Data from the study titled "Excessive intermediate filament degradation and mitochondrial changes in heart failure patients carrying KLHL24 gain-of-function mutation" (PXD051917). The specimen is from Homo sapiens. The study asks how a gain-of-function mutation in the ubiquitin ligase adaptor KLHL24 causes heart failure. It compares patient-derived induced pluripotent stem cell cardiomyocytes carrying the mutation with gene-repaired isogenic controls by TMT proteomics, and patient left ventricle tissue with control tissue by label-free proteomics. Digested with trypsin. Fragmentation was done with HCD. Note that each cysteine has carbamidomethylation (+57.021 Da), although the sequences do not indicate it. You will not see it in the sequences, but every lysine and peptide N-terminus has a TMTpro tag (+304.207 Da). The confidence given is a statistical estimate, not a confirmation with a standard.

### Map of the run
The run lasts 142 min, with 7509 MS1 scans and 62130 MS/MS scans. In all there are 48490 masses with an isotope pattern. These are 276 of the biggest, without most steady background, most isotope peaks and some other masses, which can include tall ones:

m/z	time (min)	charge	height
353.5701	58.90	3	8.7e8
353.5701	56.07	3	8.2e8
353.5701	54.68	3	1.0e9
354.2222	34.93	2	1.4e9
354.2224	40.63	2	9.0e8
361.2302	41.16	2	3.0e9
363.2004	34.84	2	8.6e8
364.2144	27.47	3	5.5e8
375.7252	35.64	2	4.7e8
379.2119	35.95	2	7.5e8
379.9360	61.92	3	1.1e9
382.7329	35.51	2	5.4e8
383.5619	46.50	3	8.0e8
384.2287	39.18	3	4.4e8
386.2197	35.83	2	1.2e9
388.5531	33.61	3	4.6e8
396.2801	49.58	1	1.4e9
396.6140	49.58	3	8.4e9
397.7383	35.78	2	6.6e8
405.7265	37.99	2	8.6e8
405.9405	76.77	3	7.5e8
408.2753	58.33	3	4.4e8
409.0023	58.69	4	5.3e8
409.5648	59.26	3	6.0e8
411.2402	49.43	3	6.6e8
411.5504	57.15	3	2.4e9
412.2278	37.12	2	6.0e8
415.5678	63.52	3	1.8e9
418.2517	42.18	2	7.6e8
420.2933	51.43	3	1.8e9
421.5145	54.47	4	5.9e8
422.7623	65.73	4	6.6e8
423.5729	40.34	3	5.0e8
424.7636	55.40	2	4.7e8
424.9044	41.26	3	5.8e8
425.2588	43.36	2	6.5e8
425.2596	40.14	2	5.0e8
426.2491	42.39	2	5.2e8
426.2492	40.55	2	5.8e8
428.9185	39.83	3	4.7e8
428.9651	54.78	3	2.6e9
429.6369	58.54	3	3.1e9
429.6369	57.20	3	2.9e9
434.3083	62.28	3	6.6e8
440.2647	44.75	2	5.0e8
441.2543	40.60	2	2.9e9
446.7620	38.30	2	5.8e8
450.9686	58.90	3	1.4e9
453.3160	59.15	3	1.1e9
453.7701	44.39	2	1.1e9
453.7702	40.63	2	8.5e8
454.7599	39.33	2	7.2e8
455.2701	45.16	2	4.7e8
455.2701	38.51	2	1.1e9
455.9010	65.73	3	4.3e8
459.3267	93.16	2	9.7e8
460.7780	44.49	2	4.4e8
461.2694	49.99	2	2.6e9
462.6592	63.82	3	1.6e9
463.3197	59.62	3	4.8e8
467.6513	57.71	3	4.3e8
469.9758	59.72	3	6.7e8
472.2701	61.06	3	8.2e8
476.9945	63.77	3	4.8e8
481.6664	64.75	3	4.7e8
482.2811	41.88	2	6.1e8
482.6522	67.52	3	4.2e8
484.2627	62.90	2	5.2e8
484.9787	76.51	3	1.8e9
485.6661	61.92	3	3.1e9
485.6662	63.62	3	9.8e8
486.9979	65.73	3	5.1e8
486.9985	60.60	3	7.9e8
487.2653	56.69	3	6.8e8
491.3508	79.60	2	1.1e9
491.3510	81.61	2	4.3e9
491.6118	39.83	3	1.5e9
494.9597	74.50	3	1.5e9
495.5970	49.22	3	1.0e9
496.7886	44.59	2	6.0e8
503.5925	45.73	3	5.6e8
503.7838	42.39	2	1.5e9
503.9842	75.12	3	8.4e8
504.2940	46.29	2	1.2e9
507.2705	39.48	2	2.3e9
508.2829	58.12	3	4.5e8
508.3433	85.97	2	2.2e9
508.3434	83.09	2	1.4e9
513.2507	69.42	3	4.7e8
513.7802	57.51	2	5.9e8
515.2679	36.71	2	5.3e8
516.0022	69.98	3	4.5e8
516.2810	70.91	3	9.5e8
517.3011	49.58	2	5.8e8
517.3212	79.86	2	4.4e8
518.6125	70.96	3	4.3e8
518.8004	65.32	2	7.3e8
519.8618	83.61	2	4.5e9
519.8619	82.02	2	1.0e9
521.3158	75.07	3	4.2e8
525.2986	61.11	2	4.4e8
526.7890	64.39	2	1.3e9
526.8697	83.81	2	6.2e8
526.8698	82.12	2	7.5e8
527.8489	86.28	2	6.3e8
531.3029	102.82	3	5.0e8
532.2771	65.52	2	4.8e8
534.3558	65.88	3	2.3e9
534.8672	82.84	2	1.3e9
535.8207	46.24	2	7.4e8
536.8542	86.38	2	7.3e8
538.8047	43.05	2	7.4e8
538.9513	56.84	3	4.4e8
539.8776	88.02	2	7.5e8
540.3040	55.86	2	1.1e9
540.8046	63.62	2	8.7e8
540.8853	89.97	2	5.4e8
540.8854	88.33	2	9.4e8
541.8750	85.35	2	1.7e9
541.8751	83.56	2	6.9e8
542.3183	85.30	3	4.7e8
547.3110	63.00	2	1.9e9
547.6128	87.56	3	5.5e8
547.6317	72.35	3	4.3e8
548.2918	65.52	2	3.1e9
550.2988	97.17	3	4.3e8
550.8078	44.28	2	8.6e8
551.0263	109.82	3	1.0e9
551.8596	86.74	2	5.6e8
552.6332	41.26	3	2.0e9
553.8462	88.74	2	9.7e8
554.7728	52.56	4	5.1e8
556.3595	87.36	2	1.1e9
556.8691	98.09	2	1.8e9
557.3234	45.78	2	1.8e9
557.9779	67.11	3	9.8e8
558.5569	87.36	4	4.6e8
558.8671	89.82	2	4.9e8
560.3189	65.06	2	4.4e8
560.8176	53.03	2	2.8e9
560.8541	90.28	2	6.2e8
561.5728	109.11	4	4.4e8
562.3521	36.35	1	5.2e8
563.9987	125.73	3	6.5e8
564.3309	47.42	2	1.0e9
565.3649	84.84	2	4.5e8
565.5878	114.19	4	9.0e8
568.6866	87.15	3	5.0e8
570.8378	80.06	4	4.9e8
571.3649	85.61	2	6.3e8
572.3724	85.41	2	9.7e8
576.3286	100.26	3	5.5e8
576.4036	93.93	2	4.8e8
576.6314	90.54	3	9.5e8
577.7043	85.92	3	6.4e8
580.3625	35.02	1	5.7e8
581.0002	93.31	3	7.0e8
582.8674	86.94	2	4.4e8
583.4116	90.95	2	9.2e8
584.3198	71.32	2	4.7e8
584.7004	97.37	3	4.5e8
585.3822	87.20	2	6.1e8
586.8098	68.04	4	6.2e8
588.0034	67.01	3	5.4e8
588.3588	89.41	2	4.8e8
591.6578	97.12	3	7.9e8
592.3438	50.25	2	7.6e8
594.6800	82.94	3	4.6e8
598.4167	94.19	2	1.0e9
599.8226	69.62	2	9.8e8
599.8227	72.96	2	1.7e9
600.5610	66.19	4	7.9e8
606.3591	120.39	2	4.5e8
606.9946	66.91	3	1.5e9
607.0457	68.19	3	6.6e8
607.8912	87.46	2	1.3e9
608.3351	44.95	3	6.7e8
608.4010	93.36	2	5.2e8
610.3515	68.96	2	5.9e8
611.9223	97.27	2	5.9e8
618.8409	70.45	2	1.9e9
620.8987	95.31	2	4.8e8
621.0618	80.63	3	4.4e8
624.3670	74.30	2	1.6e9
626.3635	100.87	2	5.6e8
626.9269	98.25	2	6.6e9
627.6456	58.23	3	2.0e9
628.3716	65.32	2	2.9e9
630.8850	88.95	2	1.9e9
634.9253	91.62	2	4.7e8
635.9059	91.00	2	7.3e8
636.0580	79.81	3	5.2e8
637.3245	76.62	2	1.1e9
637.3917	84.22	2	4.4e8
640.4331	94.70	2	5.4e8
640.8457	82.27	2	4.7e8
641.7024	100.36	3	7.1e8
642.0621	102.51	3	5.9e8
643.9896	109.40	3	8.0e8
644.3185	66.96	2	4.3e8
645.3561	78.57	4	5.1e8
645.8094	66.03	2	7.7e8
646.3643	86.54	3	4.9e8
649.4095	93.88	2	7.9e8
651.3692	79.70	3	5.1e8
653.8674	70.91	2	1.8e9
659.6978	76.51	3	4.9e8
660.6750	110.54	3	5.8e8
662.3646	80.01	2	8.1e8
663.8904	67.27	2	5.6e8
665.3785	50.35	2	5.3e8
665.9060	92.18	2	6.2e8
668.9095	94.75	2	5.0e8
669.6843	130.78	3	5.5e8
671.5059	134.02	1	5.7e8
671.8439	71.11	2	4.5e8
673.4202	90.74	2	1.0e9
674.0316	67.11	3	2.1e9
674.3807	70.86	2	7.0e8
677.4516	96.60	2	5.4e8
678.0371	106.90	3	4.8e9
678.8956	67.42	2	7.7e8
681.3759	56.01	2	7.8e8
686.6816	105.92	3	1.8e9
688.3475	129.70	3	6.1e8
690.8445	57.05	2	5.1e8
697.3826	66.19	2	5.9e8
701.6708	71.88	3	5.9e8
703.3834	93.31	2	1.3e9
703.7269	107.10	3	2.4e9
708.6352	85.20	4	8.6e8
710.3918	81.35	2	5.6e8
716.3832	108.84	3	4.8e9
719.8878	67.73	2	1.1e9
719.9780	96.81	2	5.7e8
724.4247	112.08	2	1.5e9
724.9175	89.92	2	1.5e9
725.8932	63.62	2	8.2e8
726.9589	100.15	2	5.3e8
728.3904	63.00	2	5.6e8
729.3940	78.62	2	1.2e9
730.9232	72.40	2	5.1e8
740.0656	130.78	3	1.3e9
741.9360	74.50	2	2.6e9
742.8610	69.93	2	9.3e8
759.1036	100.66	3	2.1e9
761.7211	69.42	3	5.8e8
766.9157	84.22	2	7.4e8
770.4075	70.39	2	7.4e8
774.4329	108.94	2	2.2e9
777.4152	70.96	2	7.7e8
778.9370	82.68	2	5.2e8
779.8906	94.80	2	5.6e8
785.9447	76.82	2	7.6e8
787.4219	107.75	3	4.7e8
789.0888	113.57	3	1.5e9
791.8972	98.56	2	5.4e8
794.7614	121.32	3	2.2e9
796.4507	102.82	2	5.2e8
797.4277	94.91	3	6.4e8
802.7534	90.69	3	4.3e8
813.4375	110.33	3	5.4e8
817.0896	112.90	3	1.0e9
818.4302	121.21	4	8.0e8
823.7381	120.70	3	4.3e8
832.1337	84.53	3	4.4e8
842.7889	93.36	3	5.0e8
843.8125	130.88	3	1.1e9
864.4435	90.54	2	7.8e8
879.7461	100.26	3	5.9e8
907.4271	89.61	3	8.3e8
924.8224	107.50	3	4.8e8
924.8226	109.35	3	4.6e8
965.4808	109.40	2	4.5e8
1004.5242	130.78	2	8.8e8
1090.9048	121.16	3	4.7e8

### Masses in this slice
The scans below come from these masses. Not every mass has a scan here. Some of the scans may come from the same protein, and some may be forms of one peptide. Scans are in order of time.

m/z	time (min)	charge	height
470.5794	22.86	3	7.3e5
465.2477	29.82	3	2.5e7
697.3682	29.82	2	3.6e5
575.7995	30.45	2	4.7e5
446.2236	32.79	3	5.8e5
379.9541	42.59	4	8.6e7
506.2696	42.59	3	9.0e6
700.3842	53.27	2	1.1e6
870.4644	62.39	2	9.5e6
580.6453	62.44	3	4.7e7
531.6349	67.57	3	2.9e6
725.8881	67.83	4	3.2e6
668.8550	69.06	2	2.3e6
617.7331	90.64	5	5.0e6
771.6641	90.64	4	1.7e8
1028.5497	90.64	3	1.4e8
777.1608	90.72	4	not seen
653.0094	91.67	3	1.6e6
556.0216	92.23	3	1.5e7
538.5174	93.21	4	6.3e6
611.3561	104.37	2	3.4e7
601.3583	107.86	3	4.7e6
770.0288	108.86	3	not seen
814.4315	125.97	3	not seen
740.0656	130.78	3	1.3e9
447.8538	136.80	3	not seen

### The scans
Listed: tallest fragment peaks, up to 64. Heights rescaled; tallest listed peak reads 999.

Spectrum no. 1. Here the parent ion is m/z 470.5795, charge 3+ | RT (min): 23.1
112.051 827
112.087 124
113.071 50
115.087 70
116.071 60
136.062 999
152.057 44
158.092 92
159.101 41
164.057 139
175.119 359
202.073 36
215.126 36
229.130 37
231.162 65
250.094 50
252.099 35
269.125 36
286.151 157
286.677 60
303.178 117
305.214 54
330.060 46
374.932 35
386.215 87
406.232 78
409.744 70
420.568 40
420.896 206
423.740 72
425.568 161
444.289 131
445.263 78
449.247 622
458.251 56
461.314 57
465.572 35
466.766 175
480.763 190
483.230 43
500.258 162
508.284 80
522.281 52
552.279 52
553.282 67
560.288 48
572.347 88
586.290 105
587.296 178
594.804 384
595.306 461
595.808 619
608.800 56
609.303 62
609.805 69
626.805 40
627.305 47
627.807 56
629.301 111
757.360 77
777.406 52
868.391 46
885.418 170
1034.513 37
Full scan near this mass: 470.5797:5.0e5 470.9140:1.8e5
Possible sequences:
1) RQQENM[Oxidation]QR (almost certain, 99%)
Identified fragments: 449.247: precursor-CH4SO 3+, 175.119: y1, 480.763: b5 2+, 885.418: y7-CH4SO, 500.258: y4-CH4SO, 286.151: y2-NH3, 112.087: imm R-NH3, 303.178: y2, 629.301: y5-CH4SO, 158.092: y1-NH3, 572.347: b2-NH3, 386.215: y3-CH4SO, 757.360: y6-CH4SO, 423.740: b4 2+, 609.805: b7-H2O 2+ isotope, 231.162: b1 2+, 609.303: b7-H2O 2+, 286.677: b2-NH3 2+, 461.314: b1, 305.214: intact tag

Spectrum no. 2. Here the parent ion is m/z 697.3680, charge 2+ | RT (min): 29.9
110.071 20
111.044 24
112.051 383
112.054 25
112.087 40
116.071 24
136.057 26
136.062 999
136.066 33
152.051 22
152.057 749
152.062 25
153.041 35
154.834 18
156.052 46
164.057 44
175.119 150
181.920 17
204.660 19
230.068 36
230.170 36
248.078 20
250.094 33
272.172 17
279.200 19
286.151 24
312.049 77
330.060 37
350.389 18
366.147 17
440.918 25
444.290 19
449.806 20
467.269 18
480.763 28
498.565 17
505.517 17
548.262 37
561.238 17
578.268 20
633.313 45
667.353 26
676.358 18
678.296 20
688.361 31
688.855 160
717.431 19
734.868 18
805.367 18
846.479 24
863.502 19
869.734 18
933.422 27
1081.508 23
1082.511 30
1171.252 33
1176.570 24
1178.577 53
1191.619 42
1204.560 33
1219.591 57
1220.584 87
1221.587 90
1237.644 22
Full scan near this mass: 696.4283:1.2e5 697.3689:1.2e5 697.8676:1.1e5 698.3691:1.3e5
Possible sequences:
1) RQQENMQR (highly likely, 90%)
Identified fragments: 688.855: precursor-NH3 2+, 175.119: y1, 112.087: imm R-NH3, 548.262: y4, 688.361: precursor-H2O 2+, 480.763: b5 2+, 933.422: y7, 846.479: b4, 286.151: y2-NH3, 717.431: b3, 805.367: y6

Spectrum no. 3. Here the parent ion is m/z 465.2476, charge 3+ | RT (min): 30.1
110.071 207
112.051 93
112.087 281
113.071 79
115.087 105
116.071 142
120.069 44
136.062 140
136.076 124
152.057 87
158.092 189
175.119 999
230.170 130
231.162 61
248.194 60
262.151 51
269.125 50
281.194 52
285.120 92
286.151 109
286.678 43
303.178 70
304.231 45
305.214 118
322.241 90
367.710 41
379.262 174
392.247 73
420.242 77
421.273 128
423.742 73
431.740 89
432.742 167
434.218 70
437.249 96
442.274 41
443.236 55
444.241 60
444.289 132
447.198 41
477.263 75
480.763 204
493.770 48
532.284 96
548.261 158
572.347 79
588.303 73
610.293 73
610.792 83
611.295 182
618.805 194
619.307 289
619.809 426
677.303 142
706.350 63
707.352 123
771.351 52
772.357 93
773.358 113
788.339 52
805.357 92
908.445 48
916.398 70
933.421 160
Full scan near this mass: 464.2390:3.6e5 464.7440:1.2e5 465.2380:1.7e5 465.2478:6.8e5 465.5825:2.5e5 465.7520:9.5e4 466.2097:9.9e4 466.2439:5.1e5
The same neutral mass as scan 2, in a different charge state and at about the same time. Shared peaks include scan 2's b5 2+, y1, y4, y6 and y7.
Possible sequences:
1) RQQENMQR (almost certain, 99%)
Identified fragments: 175.119: y1, 112.087: imm R-NH3, 480.763: b5 2+, 158.092: y1-NH3, 933.421: y7, 548.261: y4, 677.303: y5, 305.214: intact tag, 286.151: y2-NH3, 805.357: y6, 572.347: b2-NH3, 423.742: b4 2+, 916.398: y7-NH3, 434.218: y3, 303.178: y2, 231.162: b1 2+, 788.339: y6-NH3, 269.125: y6 3+, 286.678: b2-NH3 2+

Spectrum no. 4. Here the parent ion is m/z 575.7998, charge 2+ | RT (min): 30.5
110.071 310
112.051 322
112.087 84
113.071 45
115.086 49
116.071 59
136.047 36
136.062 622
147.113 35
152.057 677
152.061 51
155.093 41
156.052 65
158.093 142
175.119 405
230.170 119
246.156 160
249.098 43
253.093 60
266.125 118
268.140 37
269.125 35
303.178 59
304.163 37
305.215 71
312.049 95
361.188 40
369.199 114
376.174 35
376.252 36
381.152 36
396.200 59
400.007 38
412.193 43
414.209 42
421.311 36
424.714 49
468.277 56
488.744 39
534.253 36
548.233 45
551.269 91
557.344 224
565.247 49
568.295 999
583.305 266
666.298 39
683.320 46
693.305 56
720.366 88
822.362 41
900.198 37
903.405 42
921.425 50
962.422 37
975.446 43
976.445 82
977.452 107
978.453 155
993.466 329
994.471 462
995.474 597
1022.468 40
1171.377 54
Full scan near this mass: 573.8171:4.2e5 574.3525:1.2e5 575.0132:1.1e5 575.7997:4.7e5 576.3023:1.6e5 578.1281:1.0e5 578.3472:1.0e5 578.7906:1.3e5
Possible sequences: no peptide assigned

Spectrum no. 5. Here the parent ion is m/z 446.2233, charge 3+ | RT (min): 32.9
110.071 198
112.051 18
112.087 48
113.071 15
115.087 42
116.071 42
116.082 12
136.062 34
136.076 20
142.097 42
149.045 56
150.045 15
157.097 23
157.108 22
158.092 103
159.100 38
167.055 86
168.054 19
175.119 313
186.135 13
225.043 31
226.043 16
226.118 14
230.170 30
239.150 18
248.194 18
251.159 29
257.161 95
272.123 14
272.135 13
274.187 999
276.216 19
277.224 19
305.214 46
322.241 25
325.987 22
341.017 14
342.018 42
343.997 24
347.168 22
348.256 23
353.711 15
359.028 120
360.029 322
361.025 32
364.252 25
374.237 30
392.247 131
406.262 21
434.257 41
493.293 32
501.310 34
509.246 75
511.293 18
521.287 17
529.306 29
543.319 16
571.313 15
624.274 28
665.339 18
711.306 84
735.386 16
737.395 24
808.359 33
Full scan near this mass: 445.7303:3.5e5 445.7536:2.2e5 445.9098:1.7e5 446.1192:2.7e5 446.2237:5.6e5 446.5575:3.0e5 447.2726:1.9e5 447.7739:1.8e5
Possible sequences:
1) SHPSDGYNR (almost certain, 99%)
Identified fragments: 175.119: y1, 110.071: imm H, 392.247: b1, 158.092: y1-NH3, 711.306: y6, 509.246: y4, 112.087: imm R-NH3, 305.214: intact tag, 501.310: a2, 808.359: y7, 529.306: b2, 624.274: y5, 364.252: a1, 157.108: y1-H2O, 136.076: imm Y, 511.293: b2-H2O, 272.135: y2-NH3

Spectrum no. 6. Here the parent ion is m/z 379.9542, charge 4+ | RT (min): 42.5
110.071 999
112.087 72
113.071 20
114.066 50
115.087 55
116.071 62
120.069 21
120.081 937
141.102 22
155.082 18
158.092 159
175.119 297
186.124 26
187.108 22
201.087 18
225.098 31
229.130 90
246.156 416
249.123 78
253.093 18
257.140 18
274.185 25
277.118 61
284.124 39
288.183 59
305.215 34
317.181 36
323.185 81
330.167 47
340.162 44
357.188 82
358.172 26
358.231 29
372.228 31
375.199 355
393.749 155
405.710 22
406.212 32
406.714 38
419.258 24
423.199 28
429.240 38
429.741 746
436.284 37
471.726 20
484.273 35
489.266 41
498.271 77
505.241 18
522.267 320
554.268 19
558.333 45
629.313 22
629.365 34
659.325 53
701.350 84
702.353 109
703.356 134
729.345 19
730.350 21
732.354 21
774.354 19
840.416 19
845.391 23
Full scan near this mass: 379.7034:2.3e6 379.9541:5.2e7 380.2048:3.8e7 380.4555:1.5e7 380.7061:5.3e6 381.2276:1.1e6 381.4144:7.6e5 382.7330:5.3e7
Possible sequences:
1) NRPADHFEAR (almost certain, 99%)
Identified fragments: 110.071: imm H, 120.081: imm F, 429.741: b5 2+, 246.156: y2, 375.199: y3, 522.267: y4, 175.119: y1, 158.092: y1-NH3, 229.130: y2-NH3, 357.188: y3-H2O, 249.123: FE-CO internal, 498.271: b6 2+, 112.087: imm R-NH3, 277.118: FE internal, 288.183: b2 2+, 659.325: y5, 330.167: y5 2+, 558.333: b2-NH3, 489.266: b6-H2O 2+, 284.124: PAD internal, 305.215: intact tag, 225.098: DH-CO internal, 372.228: b4 2+, 423.199: y7 2+, 358.172: y3-NH3, 419.258: b1, 845.391: y7, 471.726: y8 2+, 774.354: y6, 505.241: y4-NH3, 253.093: DH internal, 201.087: EA internal

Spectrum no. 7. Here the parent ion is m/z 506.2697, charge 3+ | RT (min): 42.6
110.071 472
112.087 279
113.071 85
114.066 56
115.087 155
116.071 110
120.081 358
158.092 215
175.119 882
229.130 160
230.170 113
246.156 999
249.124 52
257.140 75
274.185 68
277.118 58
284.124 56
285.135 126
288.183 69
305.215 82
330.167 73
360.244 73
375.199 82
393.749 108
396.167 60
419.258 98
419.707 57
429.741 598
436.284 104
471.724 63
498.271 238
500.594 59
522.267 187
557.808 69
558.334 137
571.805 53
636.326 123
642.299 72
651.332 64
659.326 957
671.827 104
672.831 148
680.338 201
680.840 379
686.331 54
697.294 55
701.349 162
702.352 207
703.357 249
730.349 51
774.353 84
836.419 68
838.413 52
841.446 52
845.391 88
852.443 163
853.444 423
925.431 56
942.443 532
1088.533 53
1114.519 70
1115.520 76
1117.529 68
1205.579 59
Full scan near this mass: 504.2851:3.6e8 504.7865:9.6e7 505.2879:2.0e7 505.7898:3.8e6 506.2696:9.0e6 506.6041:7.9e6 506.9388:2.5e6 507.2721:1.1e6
The same neutral mass as scan 6, in a different charge state and at about the same time. The peaks in common include scan 6's y2, y3, y4, y5, y5 2+, y6, y7 and y8 2+.
Possible sequences:
1) NRPADHFEAR (almost certain, 99%)
Identified fragments: 246.156: y2, 659.326: y5, 175.119: y1, 429.741: b5 2+, 942.443: y8, 110.071: imm H, 120.081: imm F, 112.087: imm R-NH3, 498.271: b6 2+, 158.092: y1-NH3, 522.267: y4, 229.130: y2-NH3, 558.334: b2-NH3, 285.135: HF internal, 636.326: b8 2+, 419.258: b1, 845.391: y7, 774.353: y6, 375.199: y3, 305.215: intact tag, 257.140: HF-CO internal, 330.167: y5 2+, 642.299: y5-NH3, 288.183: b2 2+, 471.724: y8 2+, 500.594: precursor-NH3 3+, 277.118: FE internal, 284.124: PAD internal, 697.294: PADHFE internal, 571.805: b7 2+, 841.446: b5-NH3, 249.124: FE-CO internal

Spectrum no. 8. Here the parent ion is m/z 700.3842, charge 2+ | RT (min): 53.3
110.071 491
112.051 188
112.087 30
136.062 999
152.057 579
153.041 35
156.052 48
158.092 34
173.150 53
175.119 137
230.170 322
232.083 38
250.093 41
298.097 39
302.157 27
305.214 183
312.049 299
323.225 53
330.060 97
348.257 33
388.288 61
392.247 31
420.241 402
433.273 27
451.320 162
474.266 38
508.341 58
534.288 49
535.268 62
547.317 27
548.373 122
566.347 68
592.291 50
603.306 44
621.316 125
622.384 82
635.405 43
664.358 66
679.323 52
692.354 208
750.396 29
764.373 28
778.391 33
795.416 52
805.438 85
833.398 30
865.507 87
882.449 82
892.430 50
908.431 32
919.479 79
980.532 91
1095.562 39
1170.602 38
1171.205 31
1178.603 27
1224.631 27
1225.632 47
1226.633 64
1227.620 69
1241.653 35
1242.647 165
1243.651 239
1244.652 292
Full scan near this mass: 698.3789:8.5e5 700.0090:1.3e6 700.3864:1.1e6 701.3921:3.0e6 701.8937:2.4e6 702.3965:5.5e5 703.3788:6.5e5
Possible sequences:
1) QNLHEIGER (highly likely, 90%)
Identified fragments: 110.071: imm H, 305.214: intact tag, 175.119: y1, 1226.633: b8 isotope, 1225.632: b8, 603.306: y5, 474.266: y4, 158.092: y1-NH3, 112.087: imm R-NH3, 302.157: y5 2+, 433.273: b1, 547.317: b2

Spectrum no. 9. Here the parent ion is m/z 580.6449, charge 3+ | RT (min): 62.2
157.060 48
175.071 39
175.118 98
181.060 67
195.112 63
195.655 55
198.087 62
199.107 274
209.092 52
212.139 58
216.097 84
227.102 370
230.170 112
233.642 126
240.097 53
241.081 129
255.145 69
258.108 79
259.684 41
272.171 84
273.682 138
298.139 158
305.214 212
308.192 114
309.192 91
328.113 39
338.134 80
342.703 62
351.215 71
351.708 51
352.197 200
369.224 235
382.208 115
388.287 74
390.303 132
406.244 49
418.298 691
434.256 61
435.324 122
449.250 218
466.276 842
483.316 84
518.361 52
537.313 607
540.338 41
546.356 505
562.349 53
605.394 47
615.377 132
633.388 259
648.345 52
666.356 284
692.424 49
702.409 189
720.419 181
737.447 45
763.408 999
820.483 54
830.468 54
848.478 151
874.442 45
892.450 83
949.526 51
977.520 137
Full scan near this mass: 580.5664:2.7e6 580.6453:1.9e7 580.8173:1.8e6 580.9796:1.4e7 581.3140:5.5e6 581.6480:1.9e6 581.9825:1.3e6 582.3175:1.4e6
Possible sequences:
1) LQSSQEPEAPPPR (almost certain, 99%)
Identified fragments: 763.408: y7, 466.276: y4, 418.298: b1, 537.313: y5, 546.356: b2, 227.102: EP internal, 666.356: y6, 199.107: EP-CO internal, 633.388: b3, 369.224: y3, 449.250: y4-NH3, 305.214: intact tag, 352.197: y3-NH3, 702.409: b4-H2O, 720.419: b4, 298.139: PEA internal, 848.478: b5, 977.520: b6, 615.377: b3-H2O, 390.303: a1, 233.642: y4 2+, 382.208: y7 2+, 175.118: y1, 272.171: y2, 216.097: QS internal, 892.450: y8, 258.108: QE internal, 351.215: y3-H2O, 255.145: y2-NH3, 195.112: PP internal, 198.087: QS-H2O internal, 830.468: b5-H2O, 820.483: a5, 240.097: QE-H2O internal, 209.092: EP-H2O internal, 648.345: y6-H2O, 518.361: a2, 949.526: a6, 692.424: a4, 157.060: SS-H2O internal, 605.394: a3, 874.442: y8-H2O, 175.071: SS internal

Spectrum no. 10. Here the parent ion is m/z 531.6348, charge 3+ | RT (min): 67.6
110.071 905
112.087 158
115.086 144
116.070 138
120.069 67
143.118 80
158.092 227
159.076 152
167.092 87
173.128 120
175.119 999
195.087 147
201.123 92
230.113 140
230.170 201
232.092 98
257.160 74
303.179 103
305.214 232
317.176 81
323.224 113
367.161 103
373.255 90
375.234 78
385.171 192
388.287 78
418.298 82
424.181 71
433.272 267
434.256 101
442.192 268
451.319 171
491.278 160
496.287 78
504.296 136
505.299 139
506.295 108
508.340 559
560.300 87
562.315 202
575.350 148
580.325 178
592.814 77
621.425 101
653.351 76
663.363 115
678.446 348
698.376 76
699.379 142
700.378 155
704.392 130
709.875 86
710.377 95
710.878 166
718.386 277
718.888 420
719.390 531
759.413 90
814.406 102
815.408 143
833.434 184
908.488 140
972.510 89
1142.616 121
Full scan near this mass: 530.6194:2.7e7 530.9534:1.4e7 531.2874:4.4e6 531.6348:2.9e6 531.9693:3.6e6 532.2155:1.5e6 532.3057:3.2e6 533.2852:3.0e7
Possible sequences:
1) EGIREETVSLR (almost certain, 99%)
Identified fragments: 175.119: y1, 305.214: intact tag, 158.092: y1-NH3, 833.434: y7, 580.325: y10 2+, 491.278: b2, 112.087: imm R-NH3, 575.350: y5, 704.392: y6, 1142.616: y10-NH3, 434.256: b1, 972.510: y8-NH3, 560.300: b7 2+, 375.234: y3, 653.351: b9 2+
Likely co-fragmented peptide: QETLDGHMVVR (3+, m/z 530.28): 373.255: y3, 504.296: y4, 562.315: b2, 663.363: b3, 698.376: y6

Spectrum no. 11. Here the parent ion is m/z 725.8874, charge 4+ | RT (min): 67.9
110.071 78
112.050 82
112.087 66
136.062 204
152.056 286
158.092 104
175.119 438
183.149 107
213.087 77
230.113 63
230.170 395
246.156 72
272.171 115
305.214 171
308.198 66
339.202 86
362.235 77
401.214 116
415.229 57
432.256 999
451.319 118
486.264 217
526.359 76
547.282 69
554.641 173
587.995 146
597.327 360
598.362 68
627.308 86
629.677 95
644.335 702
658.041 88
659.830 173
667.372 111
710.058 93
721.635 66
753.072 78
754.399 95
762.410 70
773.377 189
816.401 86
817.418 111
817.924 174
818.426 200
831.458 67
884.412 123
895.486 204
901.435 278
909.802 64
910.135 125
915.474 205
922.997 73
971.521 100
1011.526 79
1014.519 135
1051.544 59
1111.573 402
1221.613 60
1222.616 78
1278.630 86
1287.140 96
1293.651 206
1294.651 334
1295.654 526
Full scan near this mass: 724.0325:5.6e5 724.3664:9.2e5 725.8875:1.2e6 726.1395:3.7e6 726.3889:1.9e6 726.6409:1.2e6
Possible sequences:
1) GPRPSGDKEEQPLQEPDSGLR (almost certain, 99%)
Identified fragments: 432.256: y4, 644.335: y6, 175.119: y1, 1111.573: y10, 597.327: b11 3+, 901.435: y8, 486.264: b7 2+, 895.486: b11 2+, 773.377: y7, 554.641: b10 3+, 305.214: intact tag, 1014.519: y9, 884.412: y8-NH3, 667.372: b13 3+, 158.092: y1-NH3, 971.521: b7, 629.677: b12 3+, 710.058: b14 3+, 627.308: y6-NH3, 339.202: QPL internal, 753.072: b15 3+, 213.087: PD internal, 362.235: b1, 547.282: y5, 598.362: b3-NH3, 831.458: b10 2+, 112.087: imm R-NH3, 721.635: precursor-NH3 4+, 308.198: b3 2+, 1051.544: y16 2+, 415.229: y4-NH3

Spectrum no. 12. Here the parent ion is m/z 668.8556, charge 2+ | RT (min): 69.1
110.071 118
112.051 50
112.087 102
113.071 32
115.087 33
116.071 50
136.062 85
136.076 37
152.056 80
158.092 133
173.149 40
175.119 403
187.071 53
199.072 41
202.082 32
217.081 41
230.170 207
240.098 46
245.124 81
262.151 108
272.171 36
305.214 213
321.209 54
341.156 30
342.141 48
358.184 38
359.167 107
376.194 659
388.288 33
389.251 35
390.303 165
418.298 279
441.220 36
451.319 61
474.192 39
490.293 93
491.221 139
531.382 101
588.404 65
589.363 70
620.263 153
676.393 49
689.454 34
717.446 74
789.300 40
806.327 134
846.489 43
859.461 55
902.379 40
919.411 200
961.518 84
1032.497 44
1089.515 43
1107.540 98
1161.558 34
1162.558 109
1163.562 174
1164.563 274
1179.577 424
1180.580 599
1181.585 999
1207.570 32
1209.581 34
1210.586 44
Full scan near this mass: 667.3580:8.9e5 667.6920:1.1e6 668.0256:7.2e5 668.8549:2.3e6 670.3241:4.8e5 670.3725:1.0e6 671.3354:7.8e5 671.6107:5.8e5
Possible sequences:
1) ILGEEDNSR (almost certain, 99%)
Identified fragments: 376.194: y3, 175.119: y1, 418.298: b1, 305.214: intact tag, 919.411: y8, 390.303: a1, 620.263: y5, 491.221: y4, 806.327: y7, 158.092: y1-NH3, 262.151: y2, 359.167: y3-NH3, 112.087: imm R-NH3, 531.382: b2, 961.518: b6, 245.124: y2-NH3, 717.446: b4, 588.404: b3, 846.489: b5, 789.300: y7-NH3, 902.379: y8-NH3, 474.192: y4-NH3, 358.184: y3-H2O, 689.454: a4

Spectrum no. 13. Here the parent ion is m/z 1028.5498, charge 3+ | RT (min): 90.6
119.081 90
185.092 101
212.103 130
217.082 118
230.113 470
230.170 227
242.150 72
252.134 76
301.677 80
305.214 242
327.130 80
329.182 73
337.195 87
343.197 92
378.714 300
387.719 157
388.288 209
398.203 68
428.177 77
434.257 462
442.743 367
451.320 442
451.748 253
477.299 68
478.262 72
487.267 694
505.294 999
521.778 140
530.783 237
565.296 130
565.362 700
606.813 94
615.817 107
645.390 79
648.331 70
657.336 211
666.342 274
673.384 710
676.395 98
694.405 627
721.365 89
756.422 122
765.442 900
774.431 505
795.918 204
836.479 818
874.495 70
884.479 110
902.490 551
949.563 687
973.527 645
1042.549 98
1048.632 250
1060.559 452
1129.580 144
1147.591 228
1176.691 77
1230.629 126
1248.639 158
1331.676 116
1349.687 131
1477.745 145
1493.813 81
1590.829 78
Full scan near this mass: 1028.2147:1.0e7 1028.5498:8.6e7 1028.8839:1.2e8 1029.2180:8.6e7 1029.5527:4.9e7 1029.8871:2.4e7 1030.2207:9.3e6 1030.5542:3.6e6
Possible sequences:
1) EAPATQASSTTQLTDTQVLAAENK (almost certain, 99%)
Identified fragments: 505.294: b2, 765.442: y4, 836.479: y5, 673.384: b4, 565.362: y2, 949.563: y6, 973.527: b7, 694.405: y3, 902.490: b6, 774.431: b5, 230.113: TQ internal, 434.257: b1, 1060.559: b8, 451.320: y1, 1048.632: y7, 305.214: intact tag, 1147.591: b9, 1248.639: b10, 1477.745: b12, 1129.580: b9-H2O, 1349.687: b11, 212.103: TQ-H2O internal, 1230.629: b10-H2O, 756.422: b5-H2O, 217.082: TD internal, 1331.676: b11-H2O, 884.479: b6-H2O, 676.395: y3-H2O, 1042.549: b8-H2O, 343.197: TQL internal, 1493.813: y11, 645.390: a4, 1590.829: b13, 1176.691: y8, 329.182: TQV internal, 242.150: QL internal, 874.495: a6, 398.203: PATQ internal, 477.299: a2

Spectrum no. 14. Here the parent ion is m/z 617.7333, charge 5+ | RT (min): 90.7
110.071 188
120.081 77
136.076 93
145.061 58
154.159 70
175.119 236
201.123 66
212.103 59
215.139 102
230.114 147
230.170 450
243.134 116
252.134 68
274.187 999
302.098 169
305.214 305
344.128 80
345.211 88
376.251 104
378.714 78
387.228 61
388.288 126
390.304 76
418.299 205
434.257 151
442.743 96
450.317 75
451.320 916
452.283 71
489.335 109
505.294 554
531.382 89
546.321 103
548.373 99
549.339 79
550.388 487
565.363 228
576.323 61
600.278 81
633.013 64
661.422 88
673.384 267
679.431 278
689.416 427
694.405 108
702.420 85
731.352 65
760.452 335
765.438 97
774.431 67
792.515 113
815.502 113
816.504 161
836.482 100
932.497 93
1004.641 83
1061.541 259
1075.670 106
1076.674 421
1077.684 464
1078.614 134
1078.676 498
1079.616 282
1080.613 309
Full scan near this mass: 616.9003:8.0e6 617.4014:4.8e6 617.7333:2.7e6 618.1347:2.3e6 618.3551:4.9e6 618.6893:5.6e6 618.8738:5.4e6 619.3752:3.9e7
Possible sequences:
1) EAPATQASSTTQLTDTQVLAAENK at M+1 (highly likely, 90%)
Identified fragments: 451.320: y1, 505.294: b2, 305.214: intact tag, 673.384: b4, 565.363: y2, 434.257: b1, 694.405: y3, 836.482: y5, 765.438: y4, 774.431: b5

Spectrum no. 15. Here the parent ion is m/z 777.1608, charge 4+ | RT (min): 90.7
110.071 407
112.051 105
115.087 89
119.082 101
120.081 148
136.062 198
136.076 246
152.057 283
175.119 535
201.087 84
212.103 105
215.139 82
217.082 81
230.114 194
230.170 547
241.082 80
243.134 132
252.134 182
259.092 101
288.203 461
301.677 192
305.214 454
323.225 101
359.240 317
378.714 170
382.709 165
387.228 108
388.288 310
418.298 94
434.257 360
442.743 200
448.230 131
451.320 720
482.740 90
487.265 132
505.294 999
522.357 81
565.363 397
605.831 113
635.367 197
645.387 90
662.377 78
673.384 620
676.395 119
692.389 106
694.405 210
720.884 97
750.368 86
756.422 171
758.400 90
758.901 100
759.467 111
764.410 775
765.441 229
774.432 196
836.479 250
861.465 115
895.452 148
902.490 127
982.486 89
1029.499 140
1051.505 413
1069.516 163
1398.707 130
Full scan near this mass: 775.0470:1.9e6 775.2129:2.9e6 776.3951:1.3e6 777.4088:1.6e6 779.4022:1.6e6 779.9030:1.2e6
Possible sequences:
1) EAPATQASSTTQLTDTQVLAAENK with a sodium ion in place of a proton (+21.982 Da); the site is not settled (about even, 40%)
Identified fragments: 505.294: b2, 451.320: y1, 673.384: b4, 305.214: intact tag, 565.363: y2, 434.257: b1, 836.479: y5, 765.441: y4, 694.405: y3, 774.432: b5, 756.422: b5-H2O, 902.490: b6, 676.395: y3-H2O, 758.901: y11 2+ isotope, 645.387: a4, 758.400: y11 2+

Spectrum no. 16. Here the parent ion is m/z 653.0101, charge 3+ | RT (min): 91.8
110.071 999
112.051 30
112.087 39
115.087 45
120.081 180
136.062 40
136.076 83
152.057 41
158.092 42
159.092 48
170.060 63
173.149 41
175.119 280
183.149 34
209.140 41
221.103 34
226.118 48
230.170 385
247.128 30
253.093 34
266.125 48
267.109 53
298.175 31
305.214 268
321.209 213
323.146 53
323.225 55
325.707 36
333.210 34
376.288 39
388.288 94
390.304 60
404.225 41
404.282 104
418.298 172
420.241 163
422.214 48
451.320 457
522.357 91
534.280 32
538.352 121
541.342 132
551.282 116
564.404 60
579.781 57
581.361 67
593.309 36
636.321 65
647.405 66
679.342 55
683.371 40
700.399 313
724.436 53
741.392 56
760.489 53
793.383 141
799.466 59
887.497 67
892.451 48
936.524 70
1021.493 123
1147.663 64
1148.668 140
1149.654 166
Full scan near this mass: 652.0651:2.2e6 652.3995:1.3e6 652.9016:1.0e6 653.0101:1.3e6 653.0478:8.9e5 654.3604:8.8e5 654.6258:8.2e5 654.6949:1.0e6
Possible sequences:
1) N[Deamidated]MQNVEHVPLSLDR (almost certain, 99%)
Identified fragments: 110.071: imm H, 700.399: y6, 175.119: y1, 305.214: intact tag, 420.241: b1, 793.383: b4, 1021.493: b6, 551.282: b2, 936.524: y8, 799.466: y7, 579.781: b7 2+, 679.342: b3, 892.451: b5, 158.092: y1-NH3, 683.371: y6-NH3, 112.087: imm R-NH3, 298.175: PLS internal

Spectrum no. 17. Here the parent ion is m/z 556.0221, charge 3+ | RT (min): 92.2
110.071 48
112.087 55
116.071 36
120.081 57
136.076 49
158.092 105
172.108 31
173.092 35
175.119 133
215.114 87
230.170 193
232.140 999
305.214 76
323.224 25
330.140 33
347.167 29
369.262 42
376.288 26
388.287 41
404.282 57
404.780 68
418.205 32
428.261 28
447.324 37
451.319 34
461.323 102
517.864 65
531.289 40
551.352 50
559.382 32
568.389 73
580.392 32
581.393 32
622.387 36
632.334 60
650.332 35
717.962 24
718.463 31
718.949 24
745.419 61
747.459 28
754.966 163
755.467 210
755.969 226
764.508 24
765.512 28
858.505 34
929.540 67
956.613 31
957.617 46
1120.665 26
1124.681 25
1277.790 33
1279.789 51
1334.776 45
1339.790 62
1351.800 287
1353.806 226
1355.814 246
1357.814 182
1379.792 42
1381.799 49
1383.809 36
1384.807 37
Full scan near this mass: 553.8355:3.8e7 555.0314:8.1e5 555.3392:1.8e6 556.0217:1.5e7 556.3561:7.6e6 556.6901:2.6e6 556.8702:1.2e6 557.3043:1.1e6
Possible sequences:
1) KALLTLADGR (almost certain, 99%)
Identified fragments: 232.140: y2, 175.119: y1, 158.092: y1-NH3, 461.323: b3 2+, 215.114: y2-NH3, 305.214: intact tag, 568.389: b5 2+, 404.780: b2 2+, 929.540: y9, 517.864: b4 2+, 745.419: y7, 632.334: y6, 112.087: imm R-NH3, 369.262: b1 2+, 531.289: y5, 858.505: y8, 330.140: y3-NH3, 559.382: b5-H2O 2+, 418.205: y4, 718.463: b8 2+ isotope, 347.167: y3, 717.962: b8 2+

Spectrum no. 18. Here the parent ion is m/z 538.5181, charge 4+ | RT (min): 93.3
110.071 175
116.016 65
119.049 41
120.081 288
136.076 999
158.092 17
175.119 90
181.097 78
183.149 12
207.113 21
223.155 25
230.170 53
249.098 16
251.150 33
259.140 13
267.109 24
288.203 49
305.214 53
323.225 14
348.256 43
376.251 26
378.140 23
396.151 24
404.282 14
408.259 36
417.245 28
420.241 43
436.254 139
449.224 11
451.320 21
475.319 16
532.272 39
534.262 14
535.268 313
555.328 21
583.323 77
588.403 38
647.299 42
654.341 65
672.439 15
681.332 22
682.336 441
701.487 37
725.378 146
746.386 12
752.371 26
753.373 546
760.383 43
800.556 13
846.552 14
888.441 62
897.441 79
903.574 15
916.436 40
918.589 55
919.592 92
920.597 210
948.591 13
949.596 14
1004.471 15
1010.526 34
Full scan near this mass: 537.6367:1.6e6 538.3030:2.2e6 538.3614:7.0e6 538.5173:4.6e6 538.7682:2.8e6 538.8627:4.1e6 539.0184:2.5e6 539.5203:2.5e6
Possible sequences:
1) MFYEEHLHLDDEIR (almost certain, 99%)
Identified fragments: 136.076: imm Y, 120.081: imm F, 110.071: imm H, 436.254: b1, 175.119: y1, 897.441: y7, 583.323: b2, 305.214: intact tag, 288.203: y2, 760.383: y6, 647.299: y5, 532.272: y4, 408.259: a1, 1010.526: y8, 251.150: HL internal, 417.245: y3, 223.155: HL-CO internal, 267.109: EH internal, 396.151: EEH internal, 378.140: EEH-H2O internal, 555.328: a2, 158.092: y1-NH3, 249.098: EH-H2O internal, 1004.471: b5, 534.262: precursor-NH3 4+, 746.386: b3, 449.224: y7 2+

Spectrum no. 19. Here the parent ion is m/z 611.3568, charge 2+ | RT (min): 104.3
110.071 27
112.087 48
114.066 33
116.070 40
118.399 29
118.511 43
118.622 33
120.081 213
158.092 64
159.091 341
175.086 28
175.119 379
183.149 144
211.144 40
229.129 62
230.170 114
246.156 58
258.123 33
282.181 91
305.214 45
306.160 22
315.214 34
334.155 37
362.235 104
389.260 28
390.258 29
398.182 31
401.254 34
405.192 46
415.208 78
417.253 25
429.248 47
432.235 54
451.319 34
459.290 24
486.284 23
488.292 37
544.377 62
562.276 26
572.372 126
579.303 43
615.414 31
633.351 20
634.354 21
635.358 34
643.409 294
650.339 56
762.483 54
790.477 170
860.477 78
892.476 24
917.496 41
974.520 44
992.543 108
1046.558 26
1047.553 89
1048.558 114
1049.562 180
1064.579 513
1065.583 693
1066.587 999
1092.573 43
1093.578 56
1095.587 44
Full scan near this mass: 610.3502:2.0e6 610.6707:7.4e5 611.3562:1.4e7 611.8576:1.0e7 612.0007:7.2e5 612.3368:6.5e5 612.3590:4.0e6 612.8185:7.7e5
Possible sequences:
1) GPIAFWAR (almost certain, 99%)
Identified fragments: 175.119: y1, 159.091: imm W, 643.409: b4, 120.081: imm F, 790.477: b5, 572.372: b3, 362.235: b1, 282.181: PIA internal, 415.208: y3-NH3, 860.477: y7, 158.092: y1-NH3, 544.377: a3, 229.129: y2-NH3, 246.156: y2, 650.339: y5, 432.235: y3, 762.483: a5, 112.087: imm R-NH3, 429.248: PIAF internal, 405.192: AFW internal, 305.214: intact tag, 579.303: y4, 615.414: a4, 562.276: y4-NH3, 459.290: b2

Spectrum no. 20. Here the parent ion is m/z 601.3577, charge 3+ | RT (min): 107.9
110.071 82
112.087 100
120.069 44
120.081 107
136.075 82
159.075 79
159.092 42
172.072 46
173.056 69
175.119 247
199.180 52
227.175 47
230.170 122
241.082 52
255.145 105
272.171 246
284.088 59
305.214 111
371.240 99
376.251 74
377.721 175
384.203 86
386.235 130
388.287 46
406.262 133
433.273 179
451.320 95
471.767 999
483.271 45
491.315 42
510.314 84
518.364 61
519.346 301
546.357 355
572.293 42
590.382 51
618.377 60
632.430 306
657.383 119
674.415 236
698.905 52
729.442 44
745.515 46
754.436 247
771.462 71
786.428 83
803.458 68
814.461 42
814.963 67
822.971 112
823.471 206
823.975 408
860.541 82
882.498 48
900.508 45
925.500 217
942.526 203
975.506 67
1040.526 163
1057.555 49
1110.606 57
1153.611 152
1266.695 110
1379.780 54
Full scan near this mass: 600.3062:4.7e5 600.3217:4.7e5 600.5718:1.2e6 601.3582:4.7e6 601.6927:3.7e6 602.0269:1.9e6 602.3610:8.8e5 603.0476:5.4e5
Possible sequences:
1) TLLLDGNPFRVPR (almost certain, 99%)
Identified fragments: 471.767: y8 2+, 632.430: b3, 519.346: b2, 754.436: y6-NH3, 175.119: y1, 272.171: y2, 674.415: y5, 925.500: y8-NH3, 942.526: y8, 377.721: y6-NH3 2+, 1040.526: y9-NH3, 1153.611: y10-NH3, 406.262: b1, 386.235: y6 2+, 657.383: y5-NH3, 305.214: intact tag, 1266.695: y11-NH3, 120.081: imm F, 255.145: y2-NH3, 112.087: imm R-NH3, 371.240: y3, 510.314: y4-NH3, 860.541: b5, 771.462: y6, 173.056: DG internal, 1379.780: y12-NH3, 698.905: y12 2+, 199.180: LL-CO internal, 1057.555: y9, 227.175: LL internal, 745.515: b4, 172.072: GN internal

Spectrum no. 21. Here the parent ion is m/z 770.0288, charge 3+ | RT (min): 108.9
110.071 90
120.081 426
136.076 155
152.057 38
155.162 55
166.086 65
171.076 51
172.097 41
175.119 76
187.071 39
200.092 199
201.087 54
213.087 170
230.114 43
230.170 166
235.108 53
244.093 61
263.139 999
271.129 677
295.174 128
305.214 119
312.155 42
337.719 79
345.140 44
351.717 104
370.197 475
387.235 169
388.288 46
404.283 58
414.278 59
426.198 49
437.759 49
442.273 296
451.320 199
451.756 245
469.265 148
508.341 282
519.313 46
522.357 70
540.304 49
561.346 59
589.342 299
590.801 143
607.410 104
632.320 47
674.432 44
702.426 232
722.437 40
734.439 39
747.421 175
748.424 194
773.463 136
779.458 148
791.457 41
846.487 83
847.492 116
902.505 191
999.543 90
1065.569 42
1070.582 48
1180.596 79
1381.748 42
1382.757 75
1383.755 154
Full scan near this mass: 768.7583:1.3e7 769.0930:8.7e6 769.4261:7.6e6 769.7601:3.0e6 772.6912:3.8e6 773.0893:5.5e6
Possible sequences:
1) HFIAEYDTSTQDFGEPF (almost certain, 99%)
Identified fragments: 263.139: y2, 120.081: imm F, 589.342: b2, 442.273: b1, 451.756: b5 2+, 702.426: b3, 902.505: b5, 387.235: b4 2+, 136.076: imm Y, 590.801: b7 2+, 773.463: b4, 295.174: b2 2+, 305.214: intact tag, 351.717: b3 2+, 110.071: imm H, 1180.596: b7, 166.086: y1, 244.093: QD internal, 414.278: a1, 561.346: a2, 201.087: AE internal, 632.320: b8-H2O 2+, 345.140: TQD internal, 674.432: a3, 230.114: TQ internal, 1065.569: b6, 187.071: GE internal

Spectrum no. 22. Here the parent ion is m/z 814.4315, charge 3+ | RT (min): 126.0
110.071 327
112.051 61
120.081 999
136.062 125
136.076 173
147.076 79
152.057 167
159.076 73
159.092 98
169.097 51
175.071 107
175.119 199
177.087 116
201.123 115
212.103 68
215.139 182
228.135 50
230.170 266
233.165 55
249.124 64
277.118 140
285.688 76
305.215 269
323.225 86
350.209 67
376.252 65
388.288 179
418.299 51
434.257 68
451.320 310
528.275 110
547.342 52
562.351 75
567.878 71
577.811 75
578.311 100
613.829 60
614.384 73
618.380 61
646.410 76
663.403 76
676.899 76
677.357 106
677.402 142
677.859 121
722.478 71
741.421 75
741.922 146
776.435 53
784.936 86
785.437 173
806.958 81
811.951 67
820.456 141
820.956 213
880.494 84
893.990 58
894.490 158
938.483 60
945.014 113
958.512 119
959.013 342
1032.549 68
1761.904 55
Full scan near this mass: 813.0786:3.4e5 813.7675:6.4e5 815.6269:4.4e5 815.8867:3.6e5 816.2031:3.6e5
Possible sequences: unknown

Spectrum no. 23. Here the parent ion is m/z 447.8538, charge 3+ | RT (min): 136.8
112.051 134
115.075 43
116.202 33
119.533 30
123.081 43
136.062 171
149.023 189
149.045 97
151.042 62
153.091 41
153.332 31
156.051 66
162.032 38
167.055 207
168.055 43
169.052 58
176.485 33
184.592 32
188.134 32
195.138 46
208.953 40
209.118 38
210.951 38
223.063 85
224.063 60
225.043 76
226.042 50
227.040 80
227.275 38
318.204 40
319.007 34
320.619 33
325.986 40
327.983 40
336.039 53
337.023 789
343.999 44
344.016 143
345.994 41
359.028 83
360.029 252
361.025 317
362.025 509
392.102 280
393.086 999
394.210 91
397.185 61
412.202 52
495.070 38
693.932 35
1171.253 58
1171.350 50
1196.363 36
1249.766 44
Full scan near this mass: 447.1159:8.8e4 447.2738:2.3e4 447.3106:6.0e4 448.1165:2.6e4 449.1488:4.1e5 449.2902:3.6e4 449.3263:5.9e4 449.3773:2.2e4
Possible sequences: not identified

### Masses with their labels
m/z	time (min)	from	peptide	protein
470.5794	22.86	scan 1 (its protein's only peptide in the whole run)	RQQENM[Oxidation]QR	EIF3H (rests on one peptide)
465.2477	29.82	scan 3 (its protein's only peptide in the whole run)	RQQENMQR	EIF3H (rests on one peptide)
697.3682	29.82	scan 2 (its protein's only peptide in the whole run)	RQQENMQR	EIF3H (rests on one peptide)
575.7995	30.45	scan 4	unknown	-
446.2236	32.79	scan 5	SHPSDGYNR	PPHLN1 (or a close relative)
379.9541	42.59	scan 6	NRPADHFEAR	ADI1
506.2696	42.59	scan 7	NRPADHFEAR	ADI1
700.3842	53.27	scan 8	QNLHEIGER	PPHLN1
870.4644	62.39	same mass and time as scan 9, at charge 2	LQSSQEPEAPPPR	MAGED2
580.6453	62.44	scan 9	LQSSQEPEAPPPR	MAGED2
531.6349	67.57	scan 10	EGIREETVSLR	PSMB1
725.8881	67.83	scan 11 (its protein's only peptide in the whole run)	GPRPSGDKEEQPLQEPDSGLR	TUSC1 (rests on one peptide)
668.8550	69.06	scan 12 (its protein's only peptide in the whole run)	ILGEEDNSR	SERPINB8 (rests on one peptide)
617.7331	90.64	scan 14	EAPATQASSTTQLTDTQVLAAENK at M+1	MAGED2
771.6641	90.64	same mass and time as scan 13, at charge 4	EAPATQASSTTQLTDTQVLAAENK	MAGED2
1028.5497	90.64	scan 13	EAPATQASSTTQLTDTQVLAAENK	MAGED2
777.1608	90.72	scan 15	EAPATQASSTTQLTDTQVLAAENK, carrying a sodium ion in place of a proton (+21.982 Da) at an undetermined site (only a guess)	MAGED2, if the peptide is right
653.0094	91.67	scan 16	N[Deamidated]MQNVEHVPLSLDR	PSMB1
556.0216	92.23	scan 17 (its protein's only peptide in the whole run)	KALLTLADGR	ANXA3 (rests on one peptide)
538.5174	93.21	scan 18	MFYEEHLHLDDEIR	ADI1
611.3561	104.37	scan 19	GPIAFWAR	MAGED2
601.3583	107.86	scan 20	TLLLDGNPFRVPR	LRRC40
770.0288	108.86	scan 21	HFIAEYDTSTQDFGEPF	PPHLN1
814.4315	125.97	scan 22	unknown	-
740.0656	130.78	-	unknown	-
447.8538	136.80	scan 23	unknown	-

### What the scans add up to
- Scans 5, 8 and 21: 3 peptides of Isoform 2 of Periphilin-1 (PPHLN1, Q8NEY8-2). These scans cover residues 28-36, 343-351 and 358-374 of its 374 residues. 1 of the peptides could also come from a close relative.
- Scans 6, 7 and 18: 2 peptides of Acireductone dioxygenase (ADI1, Q9BV57). These scans cover residues 83-96 and 159-168 of its 179 residues.
- Scans 9, 13, 14 and 19: 3 peptides of Melanoma-associated antigen D2 (MAGED2, Q9UNF1). These scans cover residues 77-100, 220-227 and 262-274 of its 606 residues. Scan 15 may belong here too.
- Scans 10 and 16: 2 peptides of Proteasome subunit beta type-1 (PSMB1, P20618). These scans cover residues 185-198 and 229-239 of its 241 residues.